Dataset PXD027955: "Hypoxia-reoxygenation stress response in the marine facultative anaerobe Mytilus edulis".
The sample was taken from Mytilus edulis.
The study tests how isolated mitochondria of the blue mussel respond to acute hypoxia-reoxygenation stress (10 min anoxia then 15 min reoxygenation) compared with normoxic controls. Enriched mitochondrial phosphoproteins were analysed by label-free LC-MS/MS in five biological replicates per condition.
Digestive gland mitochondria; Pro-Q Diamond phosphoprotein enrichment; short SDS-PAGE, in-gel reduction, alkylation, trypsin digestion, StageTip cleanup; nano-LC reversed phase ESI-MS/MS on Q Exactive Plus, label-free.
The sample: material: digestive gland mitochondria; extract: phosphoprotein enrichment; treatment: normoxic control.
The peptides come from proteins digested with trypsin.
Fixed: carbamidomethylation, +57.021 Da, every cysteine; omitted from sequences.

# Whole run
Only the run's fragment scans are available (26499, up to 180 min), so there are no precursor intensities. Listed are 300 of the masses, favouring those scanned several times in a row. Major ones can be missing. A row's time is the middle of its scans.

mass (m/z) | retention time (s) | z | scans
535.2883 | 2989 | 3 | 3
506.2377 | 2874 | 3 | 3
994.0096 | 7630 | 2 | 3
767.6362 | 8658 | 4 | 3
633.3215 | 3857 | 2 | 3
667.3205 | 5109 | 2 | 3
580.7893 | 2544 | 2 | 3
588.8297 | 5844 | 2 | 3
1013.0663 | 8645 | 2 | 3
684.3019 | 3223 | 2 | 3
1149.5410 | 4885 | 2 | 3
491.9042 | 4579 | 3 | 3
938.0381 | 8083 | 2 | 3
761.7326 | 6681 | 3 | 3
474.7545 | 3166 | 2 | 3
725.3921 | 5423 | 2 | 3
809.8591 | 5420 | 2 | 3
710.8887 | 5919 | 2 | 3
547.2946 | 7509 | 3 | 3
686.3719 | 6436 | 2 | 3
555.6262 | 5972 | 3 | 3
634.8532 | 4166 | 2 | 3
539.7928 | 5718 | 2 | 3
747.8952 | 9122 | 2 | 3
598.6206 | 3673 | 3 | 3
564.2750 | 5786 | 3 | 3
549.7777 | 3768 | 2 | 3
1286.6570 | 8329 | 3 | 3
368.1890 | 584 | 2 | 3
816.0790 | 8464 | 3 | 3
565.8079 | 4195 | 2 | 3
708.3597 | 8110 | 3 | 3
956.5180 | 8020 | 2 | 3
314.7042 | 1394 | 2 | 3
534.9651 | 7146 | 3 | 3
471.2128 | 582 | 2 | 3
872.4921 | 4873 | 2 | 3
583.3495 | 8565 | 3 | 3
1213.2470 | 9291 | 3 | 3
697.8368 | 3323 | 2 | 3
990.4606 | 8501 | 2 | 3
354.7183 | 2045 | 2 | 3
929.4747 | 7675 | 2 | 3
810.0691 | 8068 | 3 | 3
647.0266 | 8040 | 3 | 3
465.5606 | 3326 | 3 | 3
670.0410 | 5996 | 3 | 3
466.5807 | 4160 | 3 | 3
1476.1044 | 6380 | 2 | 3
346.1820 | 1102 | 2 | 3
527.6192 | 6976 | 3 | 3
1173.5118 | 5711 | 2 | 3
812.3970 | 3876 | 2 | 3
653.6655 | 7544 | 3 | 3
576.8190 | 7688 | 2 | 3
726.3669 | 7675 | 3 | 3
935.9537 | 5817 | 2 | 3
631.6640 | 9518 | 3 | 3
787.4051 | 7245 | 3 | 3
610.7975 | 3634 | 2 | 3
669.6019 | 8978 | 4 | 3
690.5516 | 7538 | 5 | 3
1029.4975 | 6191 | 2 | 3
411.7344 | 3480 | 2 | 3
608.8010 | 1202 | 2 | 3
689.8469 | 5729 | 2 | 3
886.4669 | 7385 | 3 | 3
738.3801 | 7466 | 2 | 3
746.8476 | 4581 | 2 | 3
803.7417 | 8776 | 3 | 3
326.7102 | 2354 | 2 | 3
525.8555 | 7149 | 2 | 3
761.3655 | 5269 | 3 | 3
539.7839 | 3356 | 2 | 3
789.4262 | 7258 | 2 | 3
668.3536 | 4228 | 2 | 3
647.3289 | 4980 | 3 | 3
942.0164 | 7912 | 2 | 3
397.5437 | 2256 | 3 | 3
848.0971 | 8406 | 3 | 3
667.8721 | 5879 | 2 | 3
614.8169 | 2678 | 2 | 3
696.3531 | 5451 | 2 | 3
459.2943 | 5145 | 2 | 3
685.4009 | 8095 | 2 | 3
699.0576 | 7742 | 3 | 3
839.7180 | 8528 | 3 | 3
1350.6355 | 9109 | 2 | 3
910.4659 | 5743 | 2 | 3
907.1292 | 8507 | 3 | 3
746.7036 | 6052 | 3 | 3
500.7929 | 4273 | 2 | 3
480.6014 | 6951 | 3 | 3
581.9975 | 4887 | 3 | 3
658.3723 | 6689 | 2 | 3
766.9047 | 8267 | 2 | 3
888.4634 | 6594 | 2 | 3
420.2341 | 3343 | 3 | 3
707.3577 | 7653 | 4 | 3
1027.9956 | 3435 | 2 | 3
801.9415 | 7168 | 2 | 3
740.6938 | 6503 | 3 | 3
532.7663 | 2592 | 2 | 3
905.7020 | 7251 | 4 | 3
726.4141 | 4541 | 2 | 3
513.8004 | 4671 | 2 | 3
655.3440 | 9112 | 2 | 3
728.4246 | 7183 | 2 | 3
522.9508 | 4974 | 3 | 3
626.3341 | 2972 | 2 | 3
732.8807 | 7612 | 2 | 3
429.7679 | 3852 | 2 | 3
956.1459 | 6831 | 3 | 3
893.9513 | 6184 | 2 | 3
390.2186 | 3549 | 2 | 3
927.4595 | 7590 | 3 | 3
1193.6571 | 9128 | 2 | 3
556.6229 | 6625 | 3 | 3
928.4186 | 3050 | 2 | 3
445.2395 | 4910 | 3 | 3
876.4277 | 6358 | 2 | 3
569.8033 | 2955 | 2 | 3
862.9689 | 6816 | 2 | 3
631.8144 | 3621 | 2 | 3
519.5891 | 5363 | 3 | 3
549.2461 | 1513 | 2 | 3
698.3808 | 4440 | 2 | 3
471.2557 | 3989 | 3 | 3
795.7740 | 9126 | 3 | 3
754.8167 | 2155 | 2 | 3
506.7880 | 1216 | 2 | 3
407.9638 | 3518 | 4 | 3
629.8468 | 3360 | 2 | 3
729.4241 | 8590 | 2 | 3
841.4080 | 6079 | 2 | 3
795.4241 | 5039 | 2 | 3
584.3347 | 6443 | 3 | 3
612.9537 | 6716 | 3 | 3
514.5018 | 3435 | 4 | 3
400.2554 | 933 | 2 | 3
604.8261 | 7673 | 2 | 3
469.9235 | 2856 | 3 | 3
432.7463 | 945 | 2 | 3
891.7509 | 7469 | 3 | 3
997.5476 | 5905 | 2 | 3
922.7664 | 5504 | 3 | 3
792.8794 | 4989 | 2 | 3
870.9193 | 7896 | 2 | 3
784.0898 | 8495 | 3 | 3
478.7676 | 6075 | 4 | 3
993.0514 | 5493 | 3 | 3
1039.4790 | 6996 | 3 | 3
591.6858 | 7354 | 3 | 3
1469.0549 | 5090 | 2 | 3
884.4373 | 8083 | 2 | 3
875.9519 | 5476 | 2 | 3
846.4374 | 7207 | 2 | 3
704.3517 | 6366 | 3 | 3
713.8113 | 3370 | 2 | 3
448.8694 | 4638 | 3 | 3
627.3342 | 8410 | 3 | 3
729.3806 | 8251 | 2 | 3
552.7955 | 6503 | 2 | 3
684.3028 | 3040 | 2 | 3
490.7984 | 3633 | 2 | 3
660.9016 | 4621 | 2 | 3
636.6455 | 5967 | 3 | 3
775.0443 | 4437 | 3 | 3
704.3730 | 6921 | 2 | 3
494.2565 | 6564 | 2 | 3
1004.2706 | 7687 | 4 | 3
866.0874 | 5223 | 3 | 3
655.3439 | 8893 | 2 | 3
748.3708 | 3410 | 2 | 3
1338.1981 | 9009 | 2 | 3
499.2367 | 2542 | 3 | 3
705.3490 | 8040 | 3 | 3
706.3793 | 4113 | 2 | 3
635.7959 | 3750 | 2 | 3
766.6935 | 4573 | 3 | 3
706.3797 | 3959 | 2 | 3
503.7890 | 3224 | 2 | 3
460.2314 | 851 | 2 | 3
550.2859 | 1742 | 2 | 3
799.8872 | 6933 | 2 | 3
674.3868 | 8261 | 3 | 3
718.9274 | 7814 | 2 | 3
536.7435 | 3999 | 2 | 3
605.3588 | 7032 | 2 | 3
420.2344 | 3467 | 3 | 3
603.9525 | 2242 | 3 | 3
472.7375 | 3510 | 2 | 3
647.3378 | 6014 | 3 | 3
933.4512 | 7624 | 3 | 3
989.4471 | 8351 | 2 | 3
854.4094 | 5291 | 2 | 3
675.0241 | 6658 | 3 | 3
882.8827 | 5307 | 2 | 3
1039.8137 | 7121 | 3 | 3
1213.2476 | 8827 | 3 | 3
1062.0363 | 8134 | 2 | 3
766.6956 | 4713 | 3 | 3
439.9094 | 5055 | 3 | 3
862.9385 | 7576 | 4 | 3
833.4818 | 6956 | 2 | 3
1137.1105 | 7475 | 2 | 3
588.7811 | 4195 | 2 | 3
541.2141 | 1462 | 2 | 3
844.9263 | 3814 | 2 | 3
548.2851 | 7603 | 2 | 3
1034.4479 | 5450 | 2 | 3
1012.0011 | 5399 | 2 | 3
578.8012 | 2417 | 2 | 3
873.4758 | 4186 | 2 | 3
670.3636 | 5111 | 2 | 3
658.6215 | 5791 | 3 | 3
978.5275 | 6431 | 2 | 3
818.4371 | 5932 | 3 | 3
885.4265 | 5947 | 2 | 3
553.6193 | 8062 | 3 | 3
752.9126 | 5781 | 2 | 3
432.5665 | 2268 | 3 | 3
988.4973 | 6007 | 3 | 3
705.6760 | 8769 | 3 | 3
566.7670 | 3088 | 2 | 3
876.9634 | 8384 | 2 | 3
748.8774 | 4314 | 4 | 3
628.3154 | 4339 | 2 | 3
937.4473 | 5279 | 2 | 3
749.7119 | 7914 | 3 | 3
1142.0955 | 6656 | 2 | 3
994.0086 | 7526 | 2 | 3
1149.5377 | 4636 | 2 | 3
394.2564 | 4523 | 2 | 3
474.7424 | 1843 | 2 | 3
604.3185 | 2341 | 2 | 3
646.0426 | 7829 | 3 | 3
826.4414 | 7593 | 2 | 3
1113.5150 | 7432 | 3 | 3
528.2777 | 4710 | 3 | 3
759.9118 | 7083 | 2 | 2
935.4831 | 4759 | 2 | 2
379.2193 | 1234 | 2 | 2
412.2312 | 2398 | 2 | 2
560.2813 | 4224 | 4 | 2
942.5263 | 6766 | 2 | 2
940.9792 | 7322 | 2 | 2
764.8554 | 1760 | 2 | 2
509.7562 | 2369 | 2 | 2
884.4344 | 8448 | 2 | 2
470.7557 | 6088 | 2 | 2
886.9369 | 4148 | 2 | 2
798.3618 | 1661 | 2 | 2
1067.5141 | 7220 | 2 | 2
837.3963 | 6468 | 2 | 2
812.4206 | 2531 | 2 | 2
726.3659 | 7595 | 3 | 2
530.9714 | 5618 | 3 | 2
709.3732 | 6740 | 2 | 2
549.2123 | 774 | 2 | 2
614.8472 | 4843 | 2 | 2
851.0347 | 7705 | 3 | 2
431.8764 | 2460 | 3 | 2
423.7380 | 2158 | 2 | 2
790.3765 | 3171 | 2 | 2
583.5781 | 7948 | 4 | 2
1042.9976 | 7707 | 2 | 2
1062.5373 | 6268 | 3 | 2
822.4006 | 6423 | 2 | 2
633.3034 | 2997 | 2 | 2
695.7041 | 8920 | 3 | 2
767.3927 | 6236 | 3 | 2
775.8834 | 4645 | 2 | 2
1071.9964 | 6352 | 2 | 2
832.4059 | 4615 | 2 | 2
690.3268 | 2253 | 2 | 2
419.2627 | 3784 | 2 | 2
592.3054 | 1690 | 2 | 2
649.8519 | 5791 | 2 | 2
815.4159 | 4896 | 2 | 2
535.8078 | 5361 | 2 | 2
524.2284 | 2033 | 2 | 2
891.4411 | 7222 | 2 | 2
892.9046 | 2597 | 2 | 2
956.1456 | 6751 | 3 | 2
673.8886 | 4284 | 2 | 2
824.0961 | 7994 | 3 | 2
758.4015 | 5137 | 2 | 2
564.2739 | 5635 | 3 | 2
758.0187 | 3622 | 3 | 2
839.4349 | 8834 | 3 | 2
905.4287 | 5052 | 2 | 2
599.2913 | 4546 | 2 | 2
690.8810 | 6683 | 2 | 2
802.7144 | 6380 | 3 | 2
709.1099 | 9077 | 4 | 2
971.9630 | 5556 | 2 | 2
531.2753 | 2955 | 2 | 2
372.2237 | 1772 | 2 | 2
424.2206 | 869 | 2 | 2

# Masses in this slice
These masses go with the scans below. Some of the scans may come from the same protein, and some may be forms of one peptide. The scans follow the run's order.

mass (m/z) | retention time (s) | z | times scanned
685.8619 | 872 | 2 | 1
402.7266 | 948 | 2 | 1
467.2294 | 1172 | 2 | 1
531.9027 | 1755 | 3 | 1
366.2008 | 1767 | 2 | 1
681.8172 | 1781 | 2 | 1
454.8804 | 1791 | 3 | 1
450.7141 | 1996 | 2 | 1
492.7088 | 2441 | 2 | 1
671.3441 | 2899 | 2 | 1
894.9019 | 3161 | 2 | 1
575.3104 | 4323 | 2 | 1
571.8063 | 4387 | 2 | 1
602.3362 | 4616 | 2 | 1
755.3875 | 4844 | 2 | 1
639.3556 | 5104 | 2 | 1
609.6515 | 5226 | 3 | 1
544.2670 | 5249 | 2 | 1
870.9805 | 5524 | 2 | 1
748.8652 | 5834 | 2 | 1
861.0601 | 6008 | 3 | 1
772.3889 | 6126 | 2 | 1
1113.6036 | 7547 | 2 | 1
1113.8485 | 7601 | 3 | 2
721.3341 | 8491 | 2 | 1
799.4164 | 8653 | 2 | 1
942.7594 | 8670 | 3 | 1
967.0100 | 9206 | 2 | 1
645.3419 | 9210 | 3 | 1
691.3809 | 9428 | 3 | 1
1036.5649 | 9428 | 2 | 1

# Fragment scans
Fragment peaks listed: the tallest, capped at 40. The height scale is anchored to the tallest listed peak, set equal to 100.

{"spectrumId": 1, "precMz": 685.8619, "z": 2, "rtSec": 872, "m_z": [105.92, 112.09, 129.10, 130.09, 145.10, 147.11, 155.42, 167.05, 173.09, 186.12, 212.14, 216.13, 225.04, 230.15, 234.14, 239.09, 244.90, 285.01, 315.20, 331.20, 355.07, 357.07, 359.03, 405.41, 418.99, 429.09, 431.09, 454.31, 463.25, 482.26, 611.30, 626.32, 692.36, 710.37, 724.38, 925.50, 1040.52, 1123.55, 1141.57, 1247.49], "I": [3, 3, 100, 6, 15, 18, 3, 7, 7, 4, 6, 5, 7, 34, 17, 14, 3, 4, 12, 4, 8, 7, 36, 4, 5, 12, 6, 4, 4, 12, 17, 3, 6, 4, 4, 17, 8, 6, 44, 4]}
Shortlist: {"TKTDSKVEFTSK": "firm"}
Source protein: VDAC2 (MEDL_32492, A0A8S3SPQ5)
Peaks accounted for: 129.10 [y1-H2O], 130.09 [y1-NH3], 147.11 [y1], 212.14 [b2-H2O], 216.13 [y2-H2O], 230.15 [b2], 234.14 [y2], 315.20 [SKV internal], 331.20 [b3], 463.25 [y8^2+], 482.26 [y4], 611.30 [y5], 692.36 [y6-H2O], 710.37 [y6], 925.50 [y8], 1040.52 [y9], 1141.57 [y10]

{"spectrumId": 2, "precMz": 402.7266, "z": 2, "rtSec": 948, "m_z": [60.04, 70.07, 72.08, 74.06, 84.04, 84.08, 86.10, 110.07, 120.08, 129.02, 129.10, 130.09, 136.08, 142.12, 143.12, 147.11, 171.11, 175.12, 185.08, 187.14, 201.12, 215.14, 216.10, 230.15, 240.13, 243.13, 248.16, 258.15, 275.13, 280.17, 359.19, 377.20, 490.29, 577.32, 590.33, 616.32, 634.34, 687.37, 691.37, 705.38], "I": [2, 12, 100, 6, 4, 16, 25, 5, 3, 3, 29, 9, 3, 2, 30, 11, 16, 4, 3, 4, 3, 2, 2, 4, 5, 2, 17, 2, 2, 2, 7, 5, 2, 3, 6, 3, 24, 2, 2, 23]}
Shortlist: {"VAGSLETK": "firm"}
Source protein: VDAC2 (MEDL_32492, A0A8S3SPQ5)
Peaks accounted for: 60.04 [immonium S], 72.08 [immonium V], 74.06 [immonium T], 84.04 [immonium E-H2O], 84.08 [immonium K-NH3], 86.10 [immonium L/I], 129.10 [y1-H2O], 130.09 [y1-NH3], 143.12 [a2], 147.11 [y1], 171.11 [b2], 201.12 [SL internal], 215.14 [LE-CO internal], 216.10 [AGS internal], 230.15 [y2-H2O], 240.13 [GSL-H2O internal], 243.13 [LE internal], 248.16 [y2], 258.15 [GSL internal], 359.19 [y3-H2O], 377.20 [y3], 490.29 [y4], 577.32 [y5], 616.32 [y6-H2O], 634.34 [y6], 687.37 [y7-H2O], 705.38 [y7]

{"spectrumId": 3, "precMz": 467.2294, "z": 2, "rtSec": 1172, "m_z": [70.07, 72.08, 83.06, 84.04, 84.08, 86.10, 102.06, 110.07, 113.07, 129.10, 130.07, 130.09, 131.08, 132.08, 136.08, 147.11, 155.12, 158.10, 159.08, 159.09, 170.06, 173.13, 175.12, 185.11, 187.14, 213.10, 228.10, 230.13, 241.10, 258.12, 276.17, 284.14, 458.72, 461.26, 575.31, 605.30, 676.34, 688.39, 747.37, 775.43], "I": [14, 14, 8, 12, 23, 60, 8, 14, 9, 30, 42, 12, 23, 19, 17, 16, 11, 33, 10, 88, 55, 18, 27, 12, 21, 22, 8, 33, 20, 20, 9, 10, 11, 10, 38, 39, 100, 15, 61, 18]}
Shortlist: {"WAAGSNATR": "firm"}
Source protein: VDAC2 (MEDL_32492, A0A8S3SPQ5)
Peaks accounted for: 159.09 [immonium W], 175.12 [y1], 230.13 [a2], 258.12 [b2], 276.17 [y2], 458.72 [precursor-NH3^2+], 605.30 [y6], 676.34 [y7], 747.37 [y8]

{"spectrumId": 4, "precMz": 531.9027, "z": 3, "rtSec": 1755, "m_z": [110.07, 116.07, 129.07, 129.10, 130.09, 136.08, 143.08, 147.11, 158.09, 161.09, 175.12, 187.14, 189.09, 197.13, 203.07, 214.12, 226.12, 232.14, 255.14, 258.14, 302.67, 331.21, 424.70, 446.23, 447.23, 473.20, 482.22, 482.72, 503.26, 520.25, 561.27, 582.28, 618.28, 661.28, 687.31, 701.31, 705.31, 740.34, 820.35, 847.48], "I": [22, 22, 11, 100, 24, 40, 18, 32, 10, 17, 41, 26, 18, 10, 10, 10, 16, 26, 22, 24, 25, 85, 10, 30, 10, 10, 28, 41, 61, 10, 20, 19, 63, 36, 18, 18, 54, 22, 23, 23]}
Shortlist: {"GASIWDDFAHM[Oxidation]GNR selected as M+1": "tentative"}
Source protein: LCT (MEDL_24479, A0A8S3RVX4), if the peptide is right
Peaks accounted for: 110.07 [immonium H], 129.07 [b2], 158.09 [y1-NH3], 175.12 [y1], 424.70 [y7^2+], 473.20 [y8-H2O^2+], 482.22 [y8^2+], 482.72 [y8^2+ isotope], 701.31 [y6]

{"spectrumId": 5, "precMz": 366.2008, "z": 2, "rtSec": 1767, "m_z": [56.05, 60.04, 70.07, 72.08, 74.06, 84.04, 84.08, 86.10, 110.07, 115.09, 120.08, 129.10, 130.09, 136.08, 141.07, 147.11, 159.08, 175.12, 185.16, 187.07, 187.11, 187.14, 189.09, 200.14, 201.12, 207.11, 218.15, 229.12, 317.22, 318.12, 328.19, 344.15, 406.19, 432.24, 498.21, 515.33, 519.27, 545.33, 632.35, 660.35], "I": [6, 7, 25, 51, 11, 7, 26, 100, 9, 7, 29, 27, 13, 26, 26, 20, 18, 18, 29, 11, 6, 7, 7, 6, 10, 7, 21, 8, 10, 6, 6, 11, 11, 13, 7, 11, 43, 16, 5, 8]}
Shortlist: {"ADLDVAK": "firm"}
Source protein: Leucine-rich repeat protein soc-2 homolog (MEDL_48890, A0A8S3U0Z1)
Peaks accounted for: 72.08 [immonium V], 84.08 [immonium K-NH3], 86.10 [immonium L/I], 129.10 [y1-H2O], 130.09 [y1-NH3], 147.11 [y1], 159.08 [a2], 187.07 [b2], 200.14 [y2-H2O], 201.12 [y2-NH3], 218.15 [y2], 229.12 [DL internal], 317.22 [y3], 328.19 [LDV internal], 344.15 [DLD internal], 432.24 [y4], 545.33 [y5], 660.35 [y6]

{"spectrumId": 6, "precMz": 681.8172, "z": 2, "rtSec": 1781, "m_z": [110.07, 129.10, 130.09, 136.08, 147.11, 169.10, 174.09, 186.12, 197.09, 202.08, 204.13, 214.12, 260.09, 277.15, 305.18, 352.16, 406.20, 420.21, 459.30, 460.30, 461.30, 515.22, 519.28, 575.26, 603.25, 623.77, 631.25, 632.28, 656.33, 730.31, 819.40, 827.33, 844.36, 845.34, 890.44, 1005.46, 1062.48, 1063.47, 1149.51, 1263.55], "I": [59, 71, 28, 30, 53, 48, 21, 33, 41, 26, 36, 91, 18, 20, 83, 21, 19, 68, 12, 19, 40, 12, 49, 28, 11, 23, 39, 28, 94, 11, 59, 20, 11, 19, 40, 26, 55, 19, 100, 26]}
Shortlist: {"VNSGDAYHVDTGK": "firm"}
Source protein: Heavy metal-binding protein HIP (P83425)
Peaks accounted for: 110.07 [immonium H], 129.10 [y1-H2O], 130.09 [y1-NH3], 136.08 [immonium Y], 147.11 [y1], 174.09 [NS-CO internal], 186.12 [a2], 197.09 [b2-NH3], 202.08 [NS internal], 204.13 [y2], 214.12 [b2], 260.09 [SGD internal], 305.18 [y3], 352.16 [HVD internal], 420.21 [y4], 515.22 [YHVD internal], 519.28 [y5], 575.26 [y11^2+], 623.77 [y12-NH3^2+], 632.28 [y12^2+], 656.33 [y6], 819.40 [y7], 827.33 [b8-NH3], 844.36 [b8], 890.44 [y8], 1005.46 [y9], 1062.48 [y10], 1149.51 [y11], 1263.55 [y12]

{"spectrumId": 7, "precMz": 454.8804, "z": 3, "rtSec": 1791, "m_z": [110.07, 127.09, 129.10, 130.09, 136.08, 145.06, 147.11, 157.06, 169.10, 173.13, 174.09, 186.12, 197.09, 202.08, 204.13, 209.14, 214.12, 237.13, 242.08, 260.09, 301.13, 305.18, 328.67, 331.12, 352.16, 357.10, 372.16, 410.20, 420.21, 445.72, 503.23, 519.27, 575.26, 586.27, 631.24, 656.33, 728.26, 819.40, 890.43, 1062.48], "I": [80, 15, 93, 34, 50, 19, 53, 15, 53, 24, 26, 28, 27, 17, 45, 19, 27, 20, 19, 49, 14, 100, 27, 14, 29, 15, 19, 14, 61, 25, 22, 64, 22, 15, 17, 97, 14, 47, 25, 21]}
The same neutral mass as scan 6, at another charge and at about the same time. The peaks in common include that scan's y3, y4, y5, y6, y7, y8, y10 and y11^2+.
Shortlist: {"VNSGDAYHVDTGK": "firm"}
Source protein: Heavy metal-binding protein HIP (P83425)
Peaks accounted for: 110.07 [immonium H], 129.10 [y1-H2O], 130.09 [y1-NH3], 136.08 [immonium Y], 145.06 [SG internal], 147.11 [y1], 174.09 [NS-CO internal], 186.12 [a2], 197.09 [b2-NH3], 202.08 [NS internal], 204.13 [y2], 209.14 [HV-CO internal], 214.12 [b2], 237.13 [HV internal], 242.08 [SGD-H2O internal], 260.09 [SGD internal], 301.13 [YH internal], 305.18 [y3], 328.67 [y6^2+], 331.12 [SGDA internal], 352.16 [HVD internal], 372.16 [AYH internal], 410.20 [y7^2+], 420.21 [y4], 445.72 [y8^2+], 503.23 [y9^2+], 519.27 [y5], 575.26 [y11^2+], 656.33 [y6], 819.40 [y7], 890.43 [y8], 1062.48 [y10]

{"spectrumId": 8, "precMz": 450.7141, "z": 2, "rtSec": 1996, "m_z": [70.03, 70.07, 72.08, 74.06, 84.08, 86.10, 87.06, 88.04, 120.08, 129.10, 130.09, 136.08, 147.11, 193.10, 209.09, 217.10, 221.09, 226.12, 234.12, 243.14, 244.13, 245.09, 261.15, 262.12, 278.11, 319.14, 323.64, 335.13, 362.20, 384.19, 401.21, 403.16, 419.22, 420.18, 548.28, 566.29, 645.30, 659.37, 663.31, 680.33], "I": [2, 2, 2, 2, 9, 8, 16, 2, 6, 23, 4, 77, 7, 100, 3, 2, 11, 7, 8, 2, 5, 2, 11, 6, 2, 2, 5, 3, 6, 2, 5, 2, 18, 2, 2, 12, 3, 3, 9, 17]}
Shortlist: {"GYNFGTNK": "firm"}
Source protein: VDAC2 (MEDL_32492, A0A8S3SPQ5)
Peaks accounted for: 74.06 [immonium T], 84.08 [immonium K-NH3], 87.06 [immonium N], 120.08 [immonium F], 129.10 [y1-H2O], 130.09 [y1-NH3], 136.08 [immonium Y], 147.11 [y1], 193.10 [a2], 221.09 [b2], 234.12 [NF-CO internal], 243.14 [y2-H2O], 244.13 [y2-NH3], 261.15 [y2], 262.12 [NF internal], 278.11 [YN internal], 319.14 [NFG internal], 335.13 [b3], 362.20 [y3], 401.21 [y4-H2O], 419.22 [y4], 420.18 [NFGT internal], 548.28 [y5-H2O], 566.29 [y5], 663.31 [y6-NH3], 680.33 [y6]

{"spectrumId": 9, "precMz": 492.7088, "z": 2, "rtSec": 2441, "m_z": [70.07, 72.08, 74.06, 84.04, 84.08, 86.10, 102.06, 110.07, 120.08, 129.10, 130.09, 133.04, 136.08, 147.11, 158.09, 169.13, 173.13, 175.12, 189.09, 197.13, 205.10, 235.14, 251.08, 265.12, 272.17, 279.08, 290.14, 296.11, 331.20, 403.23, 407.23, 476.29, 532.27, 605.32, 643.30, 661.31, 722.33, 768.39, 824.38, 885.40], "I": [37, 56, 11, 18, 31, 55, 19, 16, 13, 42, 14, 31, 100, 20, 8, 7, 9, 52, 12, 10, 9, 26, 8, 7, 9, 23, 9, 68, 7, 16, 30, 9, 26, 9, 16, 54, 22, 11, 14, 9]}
Shortlist: {"CYEELDR": "firm"}
Source protein: PTCD2 (MEDL_17303, A0A8S3R165)
Peaks accounted for: 84.04 [immonium E-H2O], 86.10 [immonium L/I], 102.06 [immonium E], 133.04 [a1], 136.08 [immonium Y], 158.09 [y1-NH3], 175.12 [y1], 290.14 [y2], 296.11 [a2], 403.23 [y3], 532.27 [y4], 643.30 [y5-H2O], 661.31 [y5], 824.38 [y6]

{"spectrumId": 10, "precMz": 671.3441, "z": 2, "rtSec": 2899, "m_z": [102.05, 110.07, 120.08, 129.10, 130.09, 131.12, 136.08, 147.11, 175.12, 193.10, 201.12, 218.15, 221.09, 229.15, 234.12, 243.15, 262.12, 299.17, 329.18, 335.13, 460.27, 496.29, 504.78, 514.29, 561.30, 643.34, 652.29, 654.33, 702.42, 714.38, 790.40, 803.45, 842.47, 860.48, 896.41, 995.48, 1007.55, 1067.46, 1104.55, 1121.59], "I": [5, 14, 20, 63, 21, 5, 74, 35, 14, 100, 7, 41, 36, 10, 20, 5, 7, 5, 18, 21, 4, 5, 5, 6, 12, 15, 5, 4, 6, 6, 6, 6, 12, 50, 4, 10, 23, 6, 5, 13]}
Relative to scan 8, this peptide measures about 441.26 Da heavier. Shared peaks include that scan's b2, b3 and y1. Moved by the same mass: that scan's y2 to 702.42 (y6 here), y3 to 803.45 (y7 here), y4 to 860.48 (y8 here), y5 to 1007.55 (y9 here), y6 to 1121.59 (y10 here).
Shortlist: {"GYNFGTNKLEAK": "firm"}
Source protein: VDAC2 (MEDL_32492, A0A8S3SPQ5)
Peaks accounted for: 102.05 [immonium E], 120.08 [immonium F], 129.10 [y1-H2O], 130.09 [y1-NH3], 136.08 [immonium Y], 147.11 [y1], 193.10 [a2], 201.12 [y2-NH3], 218.15 [y2], 221.09 [b2], 234.12 [NF-CO internal], 243.15 [NK internal], 262.12 [NF internal], 329.18 [y3-H2O], 335.13 [b3], 460.27 [y4], 561.30 [y10^2+], 702.42 [y6], 803.45 [y7], 842.47 [y8-H2O], 860.48 [y8], 995.48 [b9], 1007.55 [y9], 1104.55 [y10-NH3], 1121.59 [y10]

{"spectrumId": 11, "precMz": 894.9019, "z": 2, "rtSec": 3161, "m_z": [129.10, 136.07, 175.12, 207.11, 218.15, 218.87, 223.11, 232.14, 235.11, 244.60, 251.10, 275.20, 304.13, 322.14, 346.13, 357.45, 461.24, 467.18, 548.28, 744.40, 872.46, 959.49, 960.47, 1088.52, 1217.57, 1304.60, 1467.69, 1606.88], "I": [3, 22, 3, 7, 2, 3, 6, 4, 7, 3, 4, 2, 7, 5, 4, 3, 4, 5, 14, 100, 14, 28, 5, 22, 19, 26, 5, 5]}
Shortlist: {"AYSYSEESQPVSGATGR": "firm"}
Source protein: PIP5K (MEDL_25884, A0A8S3RTT8)
Peaks accounted for: 136.07 [immonium Y], 175.12 [y1], 207.11 [a2], 223.11 [YS-CO internal], 232.14 [y2], 235.11 [b2], 251.10 [YS internal], 304.13 [b3-H2O], 322.14 [b3], 461.24 [y5], 548.28 [y6], 744.40 [y8], 872.46 [y9], 959.49 [y10], 1088.52 [y11], 1217.57 [y12], 1304.60 [y13]

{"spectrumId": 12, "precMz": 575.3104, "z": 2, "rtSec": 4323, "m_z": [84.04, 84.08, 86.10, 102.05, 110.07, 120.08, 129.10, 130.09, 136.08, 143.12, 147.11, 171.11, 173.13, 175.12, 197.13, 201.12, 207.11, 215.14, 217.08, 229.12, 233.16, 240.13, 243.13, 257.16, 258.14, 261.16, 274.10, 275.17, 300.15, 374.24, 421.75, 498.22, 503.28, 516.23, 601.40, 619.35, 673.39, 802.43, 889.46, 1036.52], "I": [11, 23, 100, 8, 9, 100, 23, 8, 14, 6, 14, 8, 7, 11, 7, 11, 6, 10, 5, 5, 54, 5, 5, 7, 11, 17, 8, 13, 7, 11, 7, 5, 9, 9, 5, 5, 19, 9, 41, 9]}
Shortlist: {"LFSEGLEVQK": "firm"}
Source protein: BOS complex subunit NCLN (MEDL_10155, A0A8S3QNS1)
Peaks accounted for: 84.04 [immonium E-H2O], 84.08 [immonium K-NH3], 86.10 [immonium L/I], 102.05 [immonium E], 120.08 [immonium F], 129.10 [y1-H2O], 130.09 [y1-NH3], 143.12 [GL-CO internal], 147.11 [y1], 171.11 [GL internal], 201.12 [EV-CO internal], 215.14 [LE-CO internal], 217.08 [SE internal], 229.12 [EV internal], 233.16 [a2], 243.13 [LE internal], 257.16 [y2-H2O], 258.14 [y2-NH3], 261.16 [b2], 274.10 [SEG internal], 275.17 [y2], 300.15 [EGL internal], 374.24 [y3], 503.28 [y4], 673.39 [y6], 802.43 [y7], 889.46 [y8], 1036.52 [y9]

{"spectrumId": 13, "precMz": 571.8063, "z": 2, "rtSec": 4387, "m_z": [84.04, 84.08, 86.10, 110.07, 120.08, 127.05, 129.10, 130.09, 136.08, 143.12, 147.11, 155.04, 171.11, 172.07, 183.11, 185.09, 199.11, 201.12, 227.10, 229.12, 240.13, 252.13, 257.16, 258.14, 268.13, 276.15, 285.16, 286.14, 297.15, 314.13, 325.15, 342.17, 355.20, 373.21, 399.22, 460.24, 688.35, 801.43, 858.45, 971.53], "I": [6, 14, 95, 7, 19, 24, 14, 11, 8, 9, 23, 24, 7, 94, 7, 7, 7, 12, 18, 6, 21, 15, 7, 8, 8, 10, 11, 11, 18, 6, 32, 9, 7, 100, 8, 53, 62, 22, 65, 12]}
Shortlist: no confident match

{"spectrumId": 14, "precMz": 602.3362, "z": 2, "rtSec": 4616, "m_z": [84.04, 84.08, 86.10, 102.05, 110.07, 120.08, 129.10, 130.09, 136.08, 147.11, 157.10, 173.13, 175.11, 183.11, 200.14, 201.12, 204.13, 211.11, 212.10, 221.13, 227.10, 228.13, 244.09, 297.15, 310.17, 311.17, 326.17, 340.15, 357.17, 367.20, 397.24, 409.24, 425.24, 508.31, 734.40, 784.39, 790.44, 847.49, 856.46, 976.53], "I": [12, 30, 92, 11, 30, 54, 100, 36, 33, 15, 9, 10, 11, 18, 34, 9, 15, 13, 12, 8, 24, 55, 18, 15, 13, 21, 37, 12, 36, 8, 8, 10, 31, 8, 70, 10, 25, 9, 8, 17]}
Shortlist: {"LNEIPEVVYK": "firm"}
Source protein: Leucine-rich repeat protein soc-2 homolog (MEDL_48890, A0A8S3U0Z1)
Peaks accounted for: 84.04 [immonium E-H2O], 84.08 [immonium K-NH3], 86.10 [immonium L/I], 102.05 [immonium E], 129.10 [y1-H2O], 130.09 [y1-NH3], 136.08 [immonium Y], 147.11 [y1], 200.14 [a2], 211.11 [b2-NH3], 227.10 [PE internal], 228.13 [b2], 244.09 [NE internal], 310.17 [y2], 326.17 [PEV internal], 340.15 [b3-NH3], 357.17 [b3], 409.24 [y3], 425.24 [PEVV internal], 508.31 [y4], 734.40 [y6], 847.49 [y7], 976.53 [y8]

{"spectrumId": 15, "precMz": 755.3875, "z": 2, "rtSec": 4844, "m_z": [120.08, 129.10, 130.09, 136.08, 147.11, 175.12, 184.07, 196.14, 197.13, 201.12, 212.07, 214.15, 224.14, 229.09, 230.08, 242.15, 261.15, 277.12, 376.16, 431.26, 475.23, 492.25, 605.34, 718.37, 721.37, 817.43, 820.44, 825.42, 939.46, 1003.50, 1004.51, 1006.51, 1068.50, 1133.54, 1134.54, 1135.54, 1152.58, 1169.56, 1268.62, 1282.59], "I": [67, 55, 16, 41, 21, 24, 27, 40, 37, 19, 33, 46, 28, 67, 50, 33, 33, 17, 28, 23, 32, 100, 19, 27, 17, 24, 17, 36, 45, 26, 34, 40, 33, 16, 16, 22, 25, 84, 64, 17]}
Shortlist: {"QLVTENGYIPGYR": "firm"}
Source protein: LCT (MEDL_24479, A0A8S3RVX4)
Peaks accounted for: 136.08 [immonium Y], 175.12 [y1], 201.12 [VT internal], 214.15 [a2], 224.14 [b2-H2O], 242.15 [b2], 475.23 [y4-NH3], 492.25 [y4], 605.34 [y5], 825.42 [y7], 939.46 [y8], 1068.50 [y9], 1169.56 [y10], 1268.62 [y11]

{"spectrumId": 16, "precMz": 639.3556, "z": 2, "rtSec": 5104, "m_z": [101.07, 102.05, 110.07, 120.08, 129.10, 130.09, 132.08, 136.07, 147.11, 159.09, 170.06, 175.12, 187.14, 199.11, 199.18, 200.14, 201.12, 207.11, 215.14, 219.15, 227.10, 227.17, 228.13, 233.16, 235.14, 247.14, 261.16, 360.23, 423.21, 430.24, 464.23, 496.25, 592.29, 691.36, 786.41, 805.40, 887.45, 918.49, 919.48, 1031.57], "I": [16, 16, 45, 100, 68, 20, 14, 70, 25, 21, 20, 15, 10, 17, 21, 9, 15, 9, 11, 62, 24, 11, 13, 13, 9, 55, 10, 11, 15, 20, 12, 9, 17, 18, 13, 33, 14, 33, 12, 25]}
Shortlist: {"VFLLNVQESTK": "firm"}
Source protein: Signal recognition particle subunit SRP68 (MEDL_1877, A0A8S3PSR4)
Peaks accounted for: 101.07 [immonium Q], 102.05 [immonium E], 120.08 [immonium F], 129.10 [y1-H2O], 130.09 [y1-NH3], 147.11 [y1], 199.18 [LL-CO internal], 200.14 [LN-CO internal], 219.15 [a2], 227.17 [LL internal], 228.13 [LN internal], 233.16 [FL-CO internal], 247.14 [b2], 261.16 [FL internal], 360.23 [b3], 464.23 [y4], 592.29 [y5], 691.36 [y6], 805.40 [y7], 918.49 [y8], 1031.57 [y9]

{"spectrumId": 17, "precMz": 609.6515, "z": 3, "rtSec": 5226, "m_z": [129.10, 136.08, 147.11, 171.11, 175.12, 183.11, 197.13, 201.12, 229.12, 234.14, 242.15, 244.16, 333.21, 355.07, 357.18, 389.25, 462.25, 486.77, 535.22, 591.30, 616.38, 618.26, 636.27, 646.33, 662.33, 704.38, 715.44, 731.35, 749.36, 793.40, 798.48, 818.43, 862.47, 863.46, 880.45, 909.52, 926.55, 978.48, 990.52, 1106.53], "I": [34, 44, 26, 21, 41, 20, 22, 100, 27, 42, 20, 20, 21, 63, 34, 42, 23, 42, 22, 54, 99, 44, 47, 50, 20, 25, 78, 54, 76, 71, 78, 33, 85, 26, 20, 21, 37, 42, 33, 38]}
Shortlist: {"EGTAGHTLLQNIEEVSK selected as M+1": "firm"}
Source protein: BOS complex subunit NCLN (MEDL_10155, A0A8S3QNS1)
Peaks accounted for: 129.10 [y1-H2O], 147.11 [y1], 234.14 [y2], 333.21 [y3], 357.18 [NIE internal], 462.25 [y4], 535.22 [b6-H2O], 591.30 [y5], 636.27 [b7-H2O], 704.38 [y6], 749.36 [b8-H2O], 818.43 [y7], 880.45 [b9]

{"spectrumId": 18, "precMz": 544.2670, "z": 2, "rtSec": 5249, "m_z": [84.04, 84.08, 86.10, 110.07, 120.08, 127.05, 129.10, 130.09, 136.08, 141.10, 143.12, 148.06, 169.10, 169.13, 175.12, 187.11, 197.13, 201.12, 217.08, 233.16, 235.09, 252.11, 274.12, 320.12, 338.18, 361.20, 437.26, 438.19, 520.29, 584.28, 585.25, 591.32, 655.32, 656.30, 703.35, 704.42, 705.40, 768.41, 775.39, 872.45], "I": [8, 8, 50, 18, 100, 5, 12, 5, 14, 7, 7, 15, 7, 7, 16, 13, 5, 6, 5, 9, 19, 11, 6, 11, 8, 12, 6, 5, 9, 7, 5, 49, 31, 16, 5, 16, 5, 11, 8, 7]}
Shortlist: {"GDFLAM[Oxidation]VYR": "firm"}
Source protein: Peptidase M28 domain-containing protein (MEDL_18394, A0A8S3R3M9)
Peaks accounted for: 86.10 [immonium L/I], 120.08 [immonium F], 136.08 [immonium Y], 175.12 [y1], 320.12 [b3], 338.18 [y2], 437.26 [y3], 520.29 [y4-CH4SO], 584.28 [y4], 591.32 [y5-CH4SO], 655.32 [y5], 768.41 [y6]

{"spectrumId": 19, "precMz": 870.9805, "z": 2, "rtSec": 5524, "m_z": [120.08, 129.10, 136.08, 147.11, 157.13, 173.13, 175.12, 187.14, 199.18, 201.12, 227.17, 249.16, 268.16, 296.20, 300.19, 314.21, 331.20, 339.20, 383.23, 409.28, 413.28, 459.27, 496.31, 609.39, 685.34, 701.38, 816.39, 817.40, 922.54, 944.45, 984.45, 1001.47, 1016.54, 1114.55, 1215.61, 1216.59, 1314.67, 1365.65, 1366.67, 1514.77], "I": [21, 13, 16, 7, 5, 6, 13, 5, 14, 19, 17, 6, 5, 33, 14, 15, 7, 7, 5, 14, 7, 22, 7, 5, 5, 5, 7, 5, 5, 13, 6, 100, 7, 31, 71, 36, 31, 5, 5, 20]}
Shortlist: {"IISLVTIGQQNDQGVR": "firm"}
Source protein: TCTEX1D2 (MEDL_66302, A0A8S3VBT0)
Peaks accounted for: 173.13 [IS-CO internal], 175.12 [y1], 199.18 [a2], 201.12 [IS internal], 227.17 [b2], 296.20 [b3-H2O], 300.19 [SLV internal], 314.21 [b3], 331.20 [y3], 409.28 [b4-H2O], 459.27 [y4], 609.39 [b6-H2O], 816.39 [y7], 944.45 [y8], 984.45 [y9-NH3], 1001.47 [y9], 1114.55 [y10], 1215.61 [y11], 1314.67 [y12], 1514.77 [y14]

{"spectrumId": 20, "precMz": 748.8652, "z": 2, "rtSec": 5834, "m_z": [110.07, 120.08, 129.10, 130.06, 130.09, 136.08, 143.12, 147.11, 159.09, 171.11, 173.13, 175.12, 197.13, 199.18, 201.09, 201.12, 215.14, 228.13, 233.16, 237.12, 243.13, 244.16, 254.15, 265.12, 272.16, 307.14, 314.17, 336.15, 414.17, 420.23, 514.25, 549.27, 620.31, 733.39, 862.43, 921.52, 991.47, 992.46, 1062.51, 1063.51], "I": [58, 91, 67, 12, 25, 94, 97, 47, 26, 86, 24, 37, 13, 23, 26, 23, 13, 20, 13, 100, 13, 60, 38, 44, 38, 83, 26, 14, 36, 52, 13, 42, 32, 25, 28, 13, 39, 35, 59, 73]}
Shortlist: {"AVTYAEELAELCK": "firm"}
Source protein: Signal recognition particle subunit SRP68 (MEDL_1877, A0A8S3PSR4)
Peaks accounted for: 129.10 [y1-H2O], 130.09 [y1-NH3], 136.08 [immonium Y], 143.12 [a2], 147.11 [y1], 171.11 [b2], 173.13 [VT-CO internal], 201.09 [AE internal], 201.12 [VT internal], 215.14 [EL-CO internal], 237.12 [TY-CO internal], 243.13 [EL internal], 244.16 [a3], 254.15 [b3-H2O], 265.12 [TY internal], 272.16 [b3], 307.14 [y2], 314.17 [ELA internal], 336.15 [TYA internal], 420.23 [y3], 549.27 [y4], 620.31 [y5], 733.39 [y6], 862.43 [y7], 991.47 [y8], 1062.51 [y9], 1063.51 [y9 isotope]

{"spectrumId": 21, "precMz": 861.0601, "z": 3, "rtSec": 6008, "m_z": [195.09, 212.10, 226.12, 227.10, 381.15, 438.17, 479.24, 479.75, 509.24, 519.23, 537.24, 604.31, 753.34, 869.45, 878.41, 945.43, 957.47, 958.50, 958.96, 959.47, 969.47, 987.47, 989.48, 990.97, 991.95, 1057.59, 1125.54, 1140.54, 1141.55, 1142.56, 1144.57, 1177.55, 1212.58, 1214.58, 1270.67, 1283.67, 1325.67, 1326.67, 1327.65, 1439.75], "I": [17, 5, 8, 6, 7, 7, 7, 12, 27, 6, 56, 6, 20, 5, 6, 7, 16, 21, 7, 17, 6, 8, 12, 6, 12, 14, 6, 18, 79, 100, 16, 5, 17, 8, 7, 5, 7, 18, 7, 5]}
Shortlist: {"HGADGVPPFYIHTM[Oxidation]STFTGFMLH selected as M+2": "tentative", "HGADGVPPFYIHTMSTFTGFM[Oxidation]LH selected as M+2": "speculative"}
Source protein: Heavy metal-binding protein HIP (P83425), if the peptide is right
Fragments explained for the first candidate: 195.09 [b2], 381.15 [b4], 438.17 [b5], 509.24 [a6], 519.23 [b6-H2O], 537.24 [b6], 878.41 [b9]

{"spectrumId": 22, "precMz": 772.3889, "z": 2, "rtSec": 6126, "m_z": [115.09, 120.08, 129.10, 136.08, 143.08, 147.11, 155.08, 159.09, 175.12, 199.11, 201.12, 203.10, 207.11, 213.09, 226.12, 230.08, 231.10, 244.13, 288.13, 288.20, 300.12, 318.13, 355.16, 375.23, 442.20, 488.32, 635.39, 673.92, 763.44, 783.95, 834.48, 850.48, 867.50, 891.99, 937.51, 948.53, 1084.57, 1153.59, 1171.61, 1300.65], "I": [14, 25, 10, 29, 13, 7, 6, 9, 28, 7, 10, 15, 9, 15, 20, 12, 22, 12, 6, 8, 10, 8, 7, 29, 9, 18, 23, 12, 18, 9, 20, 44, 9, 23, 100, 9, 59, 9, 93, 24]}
Shortlist: {"AATESFSSQFLSLR": "firm"}
Source protein: Immunoglobulin subtype domain-containing protein (MEDL_15729, A0A8S3QXD6)
Peaks accounted for: 115.09 [a2], 120.08 [immonium F], 143.08 [b2], 175.12 [y1], 201.12 [LS internal], 203.10 [TE-CO internal], 213.09 [TE-H2O internal], 226.12 [b3-H2O], 231.10 [TE internal], 244.13 [b3], 288.20 [y2], 300.12 [TES-H2O internal], 318.13 [TES internal], 355.16 [b4-H2O], 375.23 [y3], 488.32 [y4], 635.39 [y5], 763.44 [y6], 850.48 [y7], 937.51 [y8], 1084.57 [y9], 1171.61 [y10], 1300.65 [y11]

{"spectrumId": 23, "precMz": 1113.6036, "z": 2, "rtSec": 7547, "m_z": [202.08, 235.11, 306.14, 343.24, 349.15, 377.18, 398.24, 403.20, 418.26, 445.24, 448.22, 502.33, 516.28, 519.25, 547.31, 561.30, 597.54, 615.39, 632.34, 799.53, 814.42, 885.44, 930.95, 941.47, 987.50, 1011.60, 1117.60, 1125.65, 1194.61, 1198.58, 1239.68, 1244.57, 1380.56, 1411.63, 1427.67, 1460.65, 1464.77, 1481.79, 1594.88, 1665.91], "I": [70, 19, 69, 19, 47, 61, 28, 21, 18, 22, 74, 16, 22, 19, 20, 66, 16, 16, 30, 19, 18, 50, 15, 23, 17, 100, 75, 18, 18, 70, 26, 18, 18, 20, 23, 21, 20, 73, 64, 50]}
Shortlist: {"AYAAALALNQNNPDLALEILK": "good"}
Source protein: PTCD2 (MEDL_17303, A0A8S3R165)
Peaks accounted for: 235.11 [b2], 306.14 [b3], 377.18 [b4], 448.22 [b5], 502.33 [y4], 561.30 [b6], 632.34 [b7], 799.53 [y7], 1011.60 [y9], 1125.65 [y10], 1198.58 [b12-NH3], 1239.68 [y11], 1464.77 [y13-NH3], 1481.79 [y13], 1594.88 [y14], 1665.91 [y15]

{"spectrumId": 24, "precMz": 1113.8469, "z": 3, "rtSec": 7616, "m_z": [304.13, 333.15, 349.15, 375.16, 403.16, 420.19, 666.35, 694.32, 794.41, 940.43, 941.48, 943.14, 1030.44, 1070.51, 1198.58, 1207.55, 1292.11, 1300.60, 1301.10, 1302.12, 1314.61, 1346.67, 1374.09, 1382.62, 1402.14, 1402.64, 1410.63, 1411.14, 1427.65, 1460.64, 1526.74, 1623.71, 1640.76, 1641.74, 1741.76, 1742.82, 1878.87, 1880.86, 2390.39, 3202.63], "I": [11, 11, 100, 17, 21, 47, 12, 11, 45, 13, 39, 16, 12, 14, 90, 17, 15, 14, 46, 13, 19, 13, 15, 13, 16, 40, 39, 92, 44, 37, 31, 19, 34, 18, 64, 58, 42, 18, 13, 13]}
Shortlist: {"SNFAVGYSTGDFTLHTN[Deamidated]VNDGAEFGASIYQR": "good"}
Source protein: VDAC2 (MEDL_32492, A0A8S3SPQ5)
Peaks accounted for: 333.15 [NFA internal], 349.15 [b3], 403.16 [b4-NH3], 420.19 [b4], 666.35 [y5], 794.41 [y7], 940.43 [y17^2+], 941.48 [y8], 1070.51 [y9], 1198.58 [y11], 1301.10 [y24^2+], 1382.62 [y25^2+], 1402.14 [y26-H2O^2+], 1402.64 [y26-H2O^2+ isotope], 1410.63 [y13-NH3], 1411.14 [y26^2+], 1427.65 [y13], 1641.74 [y15]

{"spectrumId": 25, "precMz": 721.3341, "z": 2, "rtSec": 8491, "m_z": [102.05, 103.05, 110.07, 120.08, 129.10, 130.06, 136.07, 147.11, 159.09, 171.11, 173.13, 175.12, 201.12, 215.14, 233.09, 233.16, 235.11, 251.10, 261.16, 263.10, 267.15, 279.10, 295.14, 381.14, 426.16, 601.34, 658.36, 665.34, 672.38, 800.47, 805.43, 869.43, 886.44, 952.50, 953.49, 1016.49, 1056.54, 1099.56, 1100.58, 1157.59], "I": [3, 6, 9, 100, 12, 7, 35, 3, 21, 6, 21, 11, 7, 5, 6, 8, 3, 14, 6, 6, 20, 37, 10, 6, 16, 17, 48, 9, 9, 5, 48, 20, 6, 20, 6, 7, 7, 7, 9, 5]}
Shortlist: {"YDFFFGPVFM[Oxidation]R": "firm"}
Source protein: PTCD2 (MEDL_17303, A0A8S3R165)
Peaks accounted for: 120.08 [immonium F], 136.07 [immonium Y], 175.12 [y1], 235.11 [DF-CO internal], 251.10 [a2], 263.10 [DF internal], 267.15 [FF-CO internal], 279.10 [b2], 295.14 [FF internal], 426.16 [b3], 601.34 [y5-CH4SO], 658.36 [y6-CH4SO], 665.34 [y5], 805.43 [y7-CH4SO], 869.43 [y7], 952.50 [y8-CH4SO], 1016.49 [y8], 1099.56 [y9-CH4SO]

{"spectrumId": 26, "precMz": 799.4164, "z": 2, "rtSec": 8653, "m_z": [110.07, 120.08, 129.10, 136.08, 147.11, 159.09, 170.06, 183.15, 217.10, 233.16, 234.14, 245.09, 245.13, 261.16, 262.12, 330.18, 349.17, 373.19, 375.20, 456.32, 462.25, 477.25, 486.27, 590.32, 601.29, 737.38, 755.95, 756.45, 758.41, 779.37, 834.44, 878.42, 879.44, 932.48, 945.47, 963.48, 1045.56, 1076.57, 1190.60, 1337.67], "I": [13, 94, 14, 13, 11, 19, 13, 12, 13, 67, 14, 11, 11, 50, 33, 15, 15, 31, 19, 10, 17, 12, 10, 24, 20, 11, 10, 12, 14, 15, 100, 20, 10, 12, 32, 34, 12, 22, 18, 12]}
Shortlist: {"FLFNIEPFQLDSK": "firm"}
Source protein: SYT12 (MEDL_39556, A0A8S3SYC7)
Peaks accounted for: 120.08 [immonium F], 129.10 [y1-H2O], 147.11 [y1], 233.16 [a2], 234.14 [y2], 245.13 [PF internal], 261.16 [b2], 262.12 [FN internal], 349.17 [y3], 373.19 [PFQ internal], 375.20 [LFN internal], 462.25 [y4], 486.27 [PFQL internal], 737.38 [y6], 834.44 [y7], 945.47 [y8-H2O], 963.48 [y8], 1076.57 [y9], 1190.60 [y10], 1337.67 [y11]

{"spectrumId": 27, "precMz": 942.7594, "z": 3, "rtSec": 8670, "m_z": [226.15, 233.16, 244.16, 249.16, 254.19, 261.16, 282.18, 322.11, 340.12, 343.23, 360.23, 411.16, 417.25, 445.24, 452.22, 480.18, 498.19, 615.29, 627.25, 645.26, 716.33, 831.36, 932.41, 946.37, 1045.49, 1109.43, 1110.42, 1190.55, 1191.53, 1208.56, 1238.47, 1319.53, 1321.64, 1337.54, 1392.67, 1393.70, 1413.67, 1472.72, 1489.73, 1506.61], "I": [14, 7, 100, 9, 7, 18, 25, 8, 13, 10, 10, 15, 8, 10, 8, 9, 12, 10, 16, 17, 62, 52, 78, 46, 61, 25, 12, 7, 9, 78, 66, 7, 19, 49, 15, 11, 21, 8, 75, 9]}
Shortlist: {"SDHASFWDYEVPAIYLTDTYNYR": "firm"}
Source protein: Peptidase M28 domain-containing protein (MEDL_18394, A0A8S3R3M9)
Peaks accounted for: 282.18 [PAI internal], 322.11 [b3-H2O], 340.12 [b3], 411.16 [b4], 445.24 [PAIY internal], 452.22 [y3], 480.18 [b5-H2O], 498.19 [b5], 615.29 [y4], 627.25 [b6-H2O], 645.26 [b6], 716.33 [y5], 932.41 [y7], 946.37 [b8], 1045.49 [y8], 1109.43 [b9], 1190.55 [y9-H2O], 1191.53 [y9-NH3], 1208.56 [y9], 1238.47 [b10], 1319.53 [b11-H2O], 1321.64 [y10], 1337.54 [b11], 1392.67 [y11], 1489.73 [y12]

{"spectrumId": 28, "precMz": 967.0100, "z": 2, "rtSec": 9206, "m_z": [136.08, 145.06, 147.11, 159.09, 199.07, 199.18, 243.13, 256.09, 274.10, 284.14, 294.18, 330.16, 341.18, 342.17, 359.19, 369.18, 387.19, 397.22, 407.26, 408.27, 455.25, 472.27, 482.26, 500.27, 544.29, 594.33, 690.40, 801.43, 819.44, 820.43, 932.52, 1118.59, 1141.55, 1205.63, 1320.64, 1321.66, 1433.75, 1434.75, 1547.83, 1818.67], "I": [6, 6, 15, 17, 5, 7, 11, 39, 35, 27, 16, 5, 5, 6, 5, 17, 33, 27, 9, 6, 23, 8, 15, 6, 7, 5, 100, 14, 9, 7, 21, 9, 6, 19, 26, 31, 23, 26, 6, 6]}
Shortlist: {"GSELLLDSWLEPWLFK": "firm"}
Source protein: Peptidase M28 domain-containing protein (MEDL_18394, A0A8S3R3M9)
Peaks accounted for: 145.06 [b2], 147.11 [y1], 159.09 [immonium W], 243.13 [EL internal], 256.09 [b3-H2O], 274.10 [b3], 284.14 [PW internal], 294.18 [y2], 330.16 [SEL internal], 359.19 [a4], 369.18 [b4-H2O], 387.19 [b4], 397.22 [PWL internal], 407.26 [y3], 472.27 [a5], 482.26 [b5-H2O], 500.27 [b5], 544.29 [PWLF internal], 690.40 [y5], 801.43 [y6-H2O], 819.44 [y6], 932.52 [y7], 1118.59 [y8], 1205.63 [y9], 1320.64 [y10], 1433.75 [y11], 1434.75 [y11 isotope]

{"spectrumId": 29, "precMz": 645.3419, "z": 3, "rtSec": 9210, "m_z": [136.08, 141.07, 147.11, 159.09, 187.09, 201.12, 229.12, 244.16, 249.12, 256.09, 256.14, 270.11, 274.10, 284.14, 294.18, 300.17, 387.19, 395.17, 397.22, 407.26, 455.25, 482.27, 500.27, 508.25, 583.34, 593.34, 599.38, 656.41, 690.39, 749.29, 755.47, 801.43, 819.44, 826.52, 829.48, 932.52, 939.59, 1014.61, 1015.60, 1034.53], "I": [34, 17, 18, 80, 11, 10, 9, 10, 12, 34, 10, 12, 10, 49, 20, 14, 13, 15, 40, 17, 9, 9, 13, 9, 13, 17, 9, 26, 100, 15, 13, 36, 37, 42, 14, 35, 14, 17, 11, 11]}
Shortlist: {"GSELLLDSWLEPWLFK selected as M+1": "firm"}
Source protein: Peptidase M28 domain-containing protein (MEDL_18394, A0A8S3R3M9)
Peaks accounted for: 147.11 [y1], 159.09 [immonium W], 201.12 [LD-CO internal], 229.12 [LD internal], 256.09 [b3-H2O], 256.14 [PW-CO internal], 274.10 [b3], 284.14 [PW internal], 294.18 [y2], 300.17 [WL internal], 387.19 [b4], 397.22 [PWL internal], 407.26 [y3], 500.27 [b5], 593.34 [y4], 690.39 [y5], 801.43 [y6-H2O], 819.44 [y6], 932.52 [y7]

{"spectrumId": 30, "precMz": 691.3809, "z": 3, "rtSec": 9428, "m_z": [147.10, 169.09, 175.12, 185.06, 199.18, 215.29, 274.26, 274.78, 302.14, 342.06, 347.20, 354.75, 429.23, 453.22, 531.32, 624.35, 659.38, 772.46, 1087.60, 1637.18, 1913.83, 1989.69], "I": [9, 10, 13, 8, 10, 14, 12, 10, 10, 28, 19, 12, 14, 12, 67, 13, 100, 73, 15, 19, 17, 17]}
Shortlist: {"LISDVQDTIDSLLQALATR": "good"}
Source protein: HEAT repeat-containing protein 5A (MEDL_56475, A0A8S3UF22)
Peaks accounted for: 175.12 [y1], 199.18 [a2], 302.14 [SDV internal], 347.20 [y3], 429.23 [b4], 531.32 [y5], 659.38 [y6], 772.46 [y7], 1087.60 [y10]

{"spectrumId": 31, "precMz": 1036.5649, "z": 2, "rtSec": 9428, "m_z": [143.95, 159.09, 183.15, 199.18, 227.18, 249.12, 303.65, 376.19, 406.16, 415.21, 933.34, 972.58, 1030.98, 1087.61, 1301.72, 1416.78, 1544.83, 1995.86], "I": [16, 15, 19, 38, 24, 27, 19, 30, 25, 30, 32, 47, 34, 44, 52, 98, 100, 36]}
Shortlist: {"LISDVQDTIDSLLQALATR": "good"}
Source protein: HEAT repeat-containing protein 5A (MEDL_56475, A0A8S3UF22)
Peaks accounted for: 199.18 [a2], 227.18 [b2], 972.58 [y9], 1087.61 [y10], 1416.78 [y13], 1544.83 [y14]

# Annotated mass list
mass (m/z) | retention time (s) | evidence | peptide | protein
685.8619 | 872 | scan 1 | TKTDSKVEFTSK | VDAC2 (A0A8S3SPQ5)
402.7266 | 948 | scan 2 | VAGSLETK | VDAC2 (A0A8S3SPQ5)
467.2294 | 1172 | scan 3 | WAAGSNATR | VDAC2 (A0A8S3SPQ5)
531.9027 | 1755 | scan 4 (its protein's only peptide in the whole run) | GASIWDDFAHM[Oxidation]GNR selected as M+1 (uncertain) | LCT (A0A8S3RVX4), if the peptide is right (rests on one peptide)
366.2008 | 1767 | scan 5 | ADLDVAK | Leucine-rich repeat protein soc-2 homolog (A0A8S3U0Z1)
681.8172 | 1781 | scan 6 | VNSGDAYHVDTGK | Heavy metal-binding protein HIP (P83425)
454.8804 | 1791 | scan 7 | VNSGDAYHVDTGK | Heavy metal-binding protein HIP (P83425)
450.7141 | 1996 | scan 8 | GYNFGTNK | VDAC2 (A0A8S3SPQ5)
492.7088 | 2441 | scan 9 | CYEELDR | PTCD2 (A0A8S3R165)
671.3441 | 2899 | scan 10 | GYNFGTNKLEAK | VDAC2 (A0A8S3SPQ5)
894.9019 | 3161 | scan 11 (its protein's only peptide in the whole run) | AYSYSEESQPVSGATGR | PIP5K (A0A8S3RTT8) (rests on one peptide)
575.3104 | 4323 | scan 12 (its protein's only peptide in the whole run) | LFSEGLEVQK | BOS complex subunit NCLN (A0A8S3QNS1) (rests on one peptide)
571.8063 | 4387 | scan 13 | no label | -
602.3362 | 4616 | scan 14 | LNEIPEVVYK | Leucine-rich repeat protein soc-2 homolog (A0A8S3U0Z1)
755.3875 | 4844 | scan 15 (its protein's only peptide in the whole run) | QLVTENGYIPGYR | LCT (A0A8S3RVX4) (rests on one peptide)
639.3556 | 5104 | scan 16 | VFLLNVQESTK | Signal recognition particle subunit SRP68 (A0A8S3PSR4)
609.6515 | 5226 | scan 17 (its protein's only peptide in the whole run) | EGTAGHTLLQNIEEVSK selected as M+1 | BOS complex subunit NCLN (A0A8S3QNS1) (rests on one peptide)
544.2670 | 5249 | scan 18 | GDFLAM[Oxidation]VYR | Peptidase M28 domain-containing protein (A0A8S3R3M9)
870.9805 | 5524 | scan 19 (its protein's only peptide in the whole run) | IISLVTIGQQNDQGVR | TCTEX1D2 (A0A8S3VBT0) (rests on one peptide)
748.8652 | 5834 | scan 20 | AVTYAEELAELCK | Signal recognition particle subunit SRP68 (A0A8S3PSR4)
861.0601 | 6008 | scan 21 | HGADGVPPFYIHTM[Oxidation]STFTGFMLH selected as M+2 (uncertain) | Heavy metal-binding protein HIP (P83425), if the peptide is right
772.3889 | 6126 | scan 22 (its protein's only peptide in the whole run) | AATESFSSQFLSLR | Immunoglobulin subtype domain-containing protein (A0A8S3QXD6) (rests on one peptide)
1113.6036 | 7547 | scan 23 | AYAAALALNQNNPDLALEILK | PTCD2 (A0A8S3R165)
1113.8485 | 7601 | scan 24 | SNFAVGYSTGDFTLHTN[Deamidated]VNDGAEFGASIYQR | VDAC2 (A0A8S3SPQ5)
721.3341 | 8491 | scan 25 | YDFFFGPVFM[Oxidation]R | PTCD2 (A0A8S3R165)
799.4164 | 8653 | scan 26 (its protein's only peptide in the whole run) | FLFNIEPFQLDSK | SYT12 (A0A8S3SYC7) (rests on one peptide)
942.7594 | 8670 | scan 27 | SDHASFWDYEVPAIYLTDTYNYR | Peptidase M28 domain-containing protein (A0A8S3R3M9)
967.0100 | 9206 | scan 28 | GSELLLDSWLEPWLFK | Peptidase M28 domain-containing protein (A0A8S3R3M9)
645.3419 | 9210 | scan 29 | GSELLLDSWLEPWLFK selected as M+1 | Peptidase M28 domain-containing protein (A0A8S3R3M9)
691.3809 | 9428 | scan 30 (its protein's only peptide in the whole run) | LISDVQDTIDSLLQALATR | HEAT repeat-containing protein 5A (A0A8S3UF22) (rests on one peptide)
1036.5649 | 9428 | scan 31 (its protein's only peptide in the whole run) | LISDVQDTIDSLLQALATR | HEAT repeat-containing protein 5A (A0A8S3UF22) (rests on one peptide)

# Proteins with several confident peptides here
- Scans 1, 2, 3, 8, 10 and 24: 6 peptides of VDAC2 (MEDL_32492, A0A8S3SPQ5). These scans cover residues 59-82, 92-99, 205-235 and 248-256 of its 321 residues.
- Scans 5 and 14: 2 peptides of Leucine-rich repeat protein soc-2 homolog (MEDL_48890, A0A8S3U0Z1). These scans cover residues 126-132 and 221-230 of its 622 residues.
- Scans 9, 23 and 25: 3 peptides of PTCD2 (MEDL_17303, A0A8S3R165). These scans cover residues 106-116, 166-172 and 225-245 of its 372 residues.
- Scans 12 and 17: 2 peptides of BOS complex subunit NCLN (MEDL_10155, A0A8S3QNS1). These scans cover residues 281-297 and 388-397 of its 509 residues.
- Scans 16 and 20: 2 peptides of Signal recognition particle subunit SRP68 (MEDL_1877, A0A8S3PSR4). These scans cover residues 139-151 and 287-297 of its 602 residues.
- Scans 18, 27, 28 and 29: 3 peptides of Peptidase M28 domain-containing protein (MEDL_18394, A0A8S3R3M9). These scans cover residues 147-162, 216-224 and 277-299 of its 373 residues.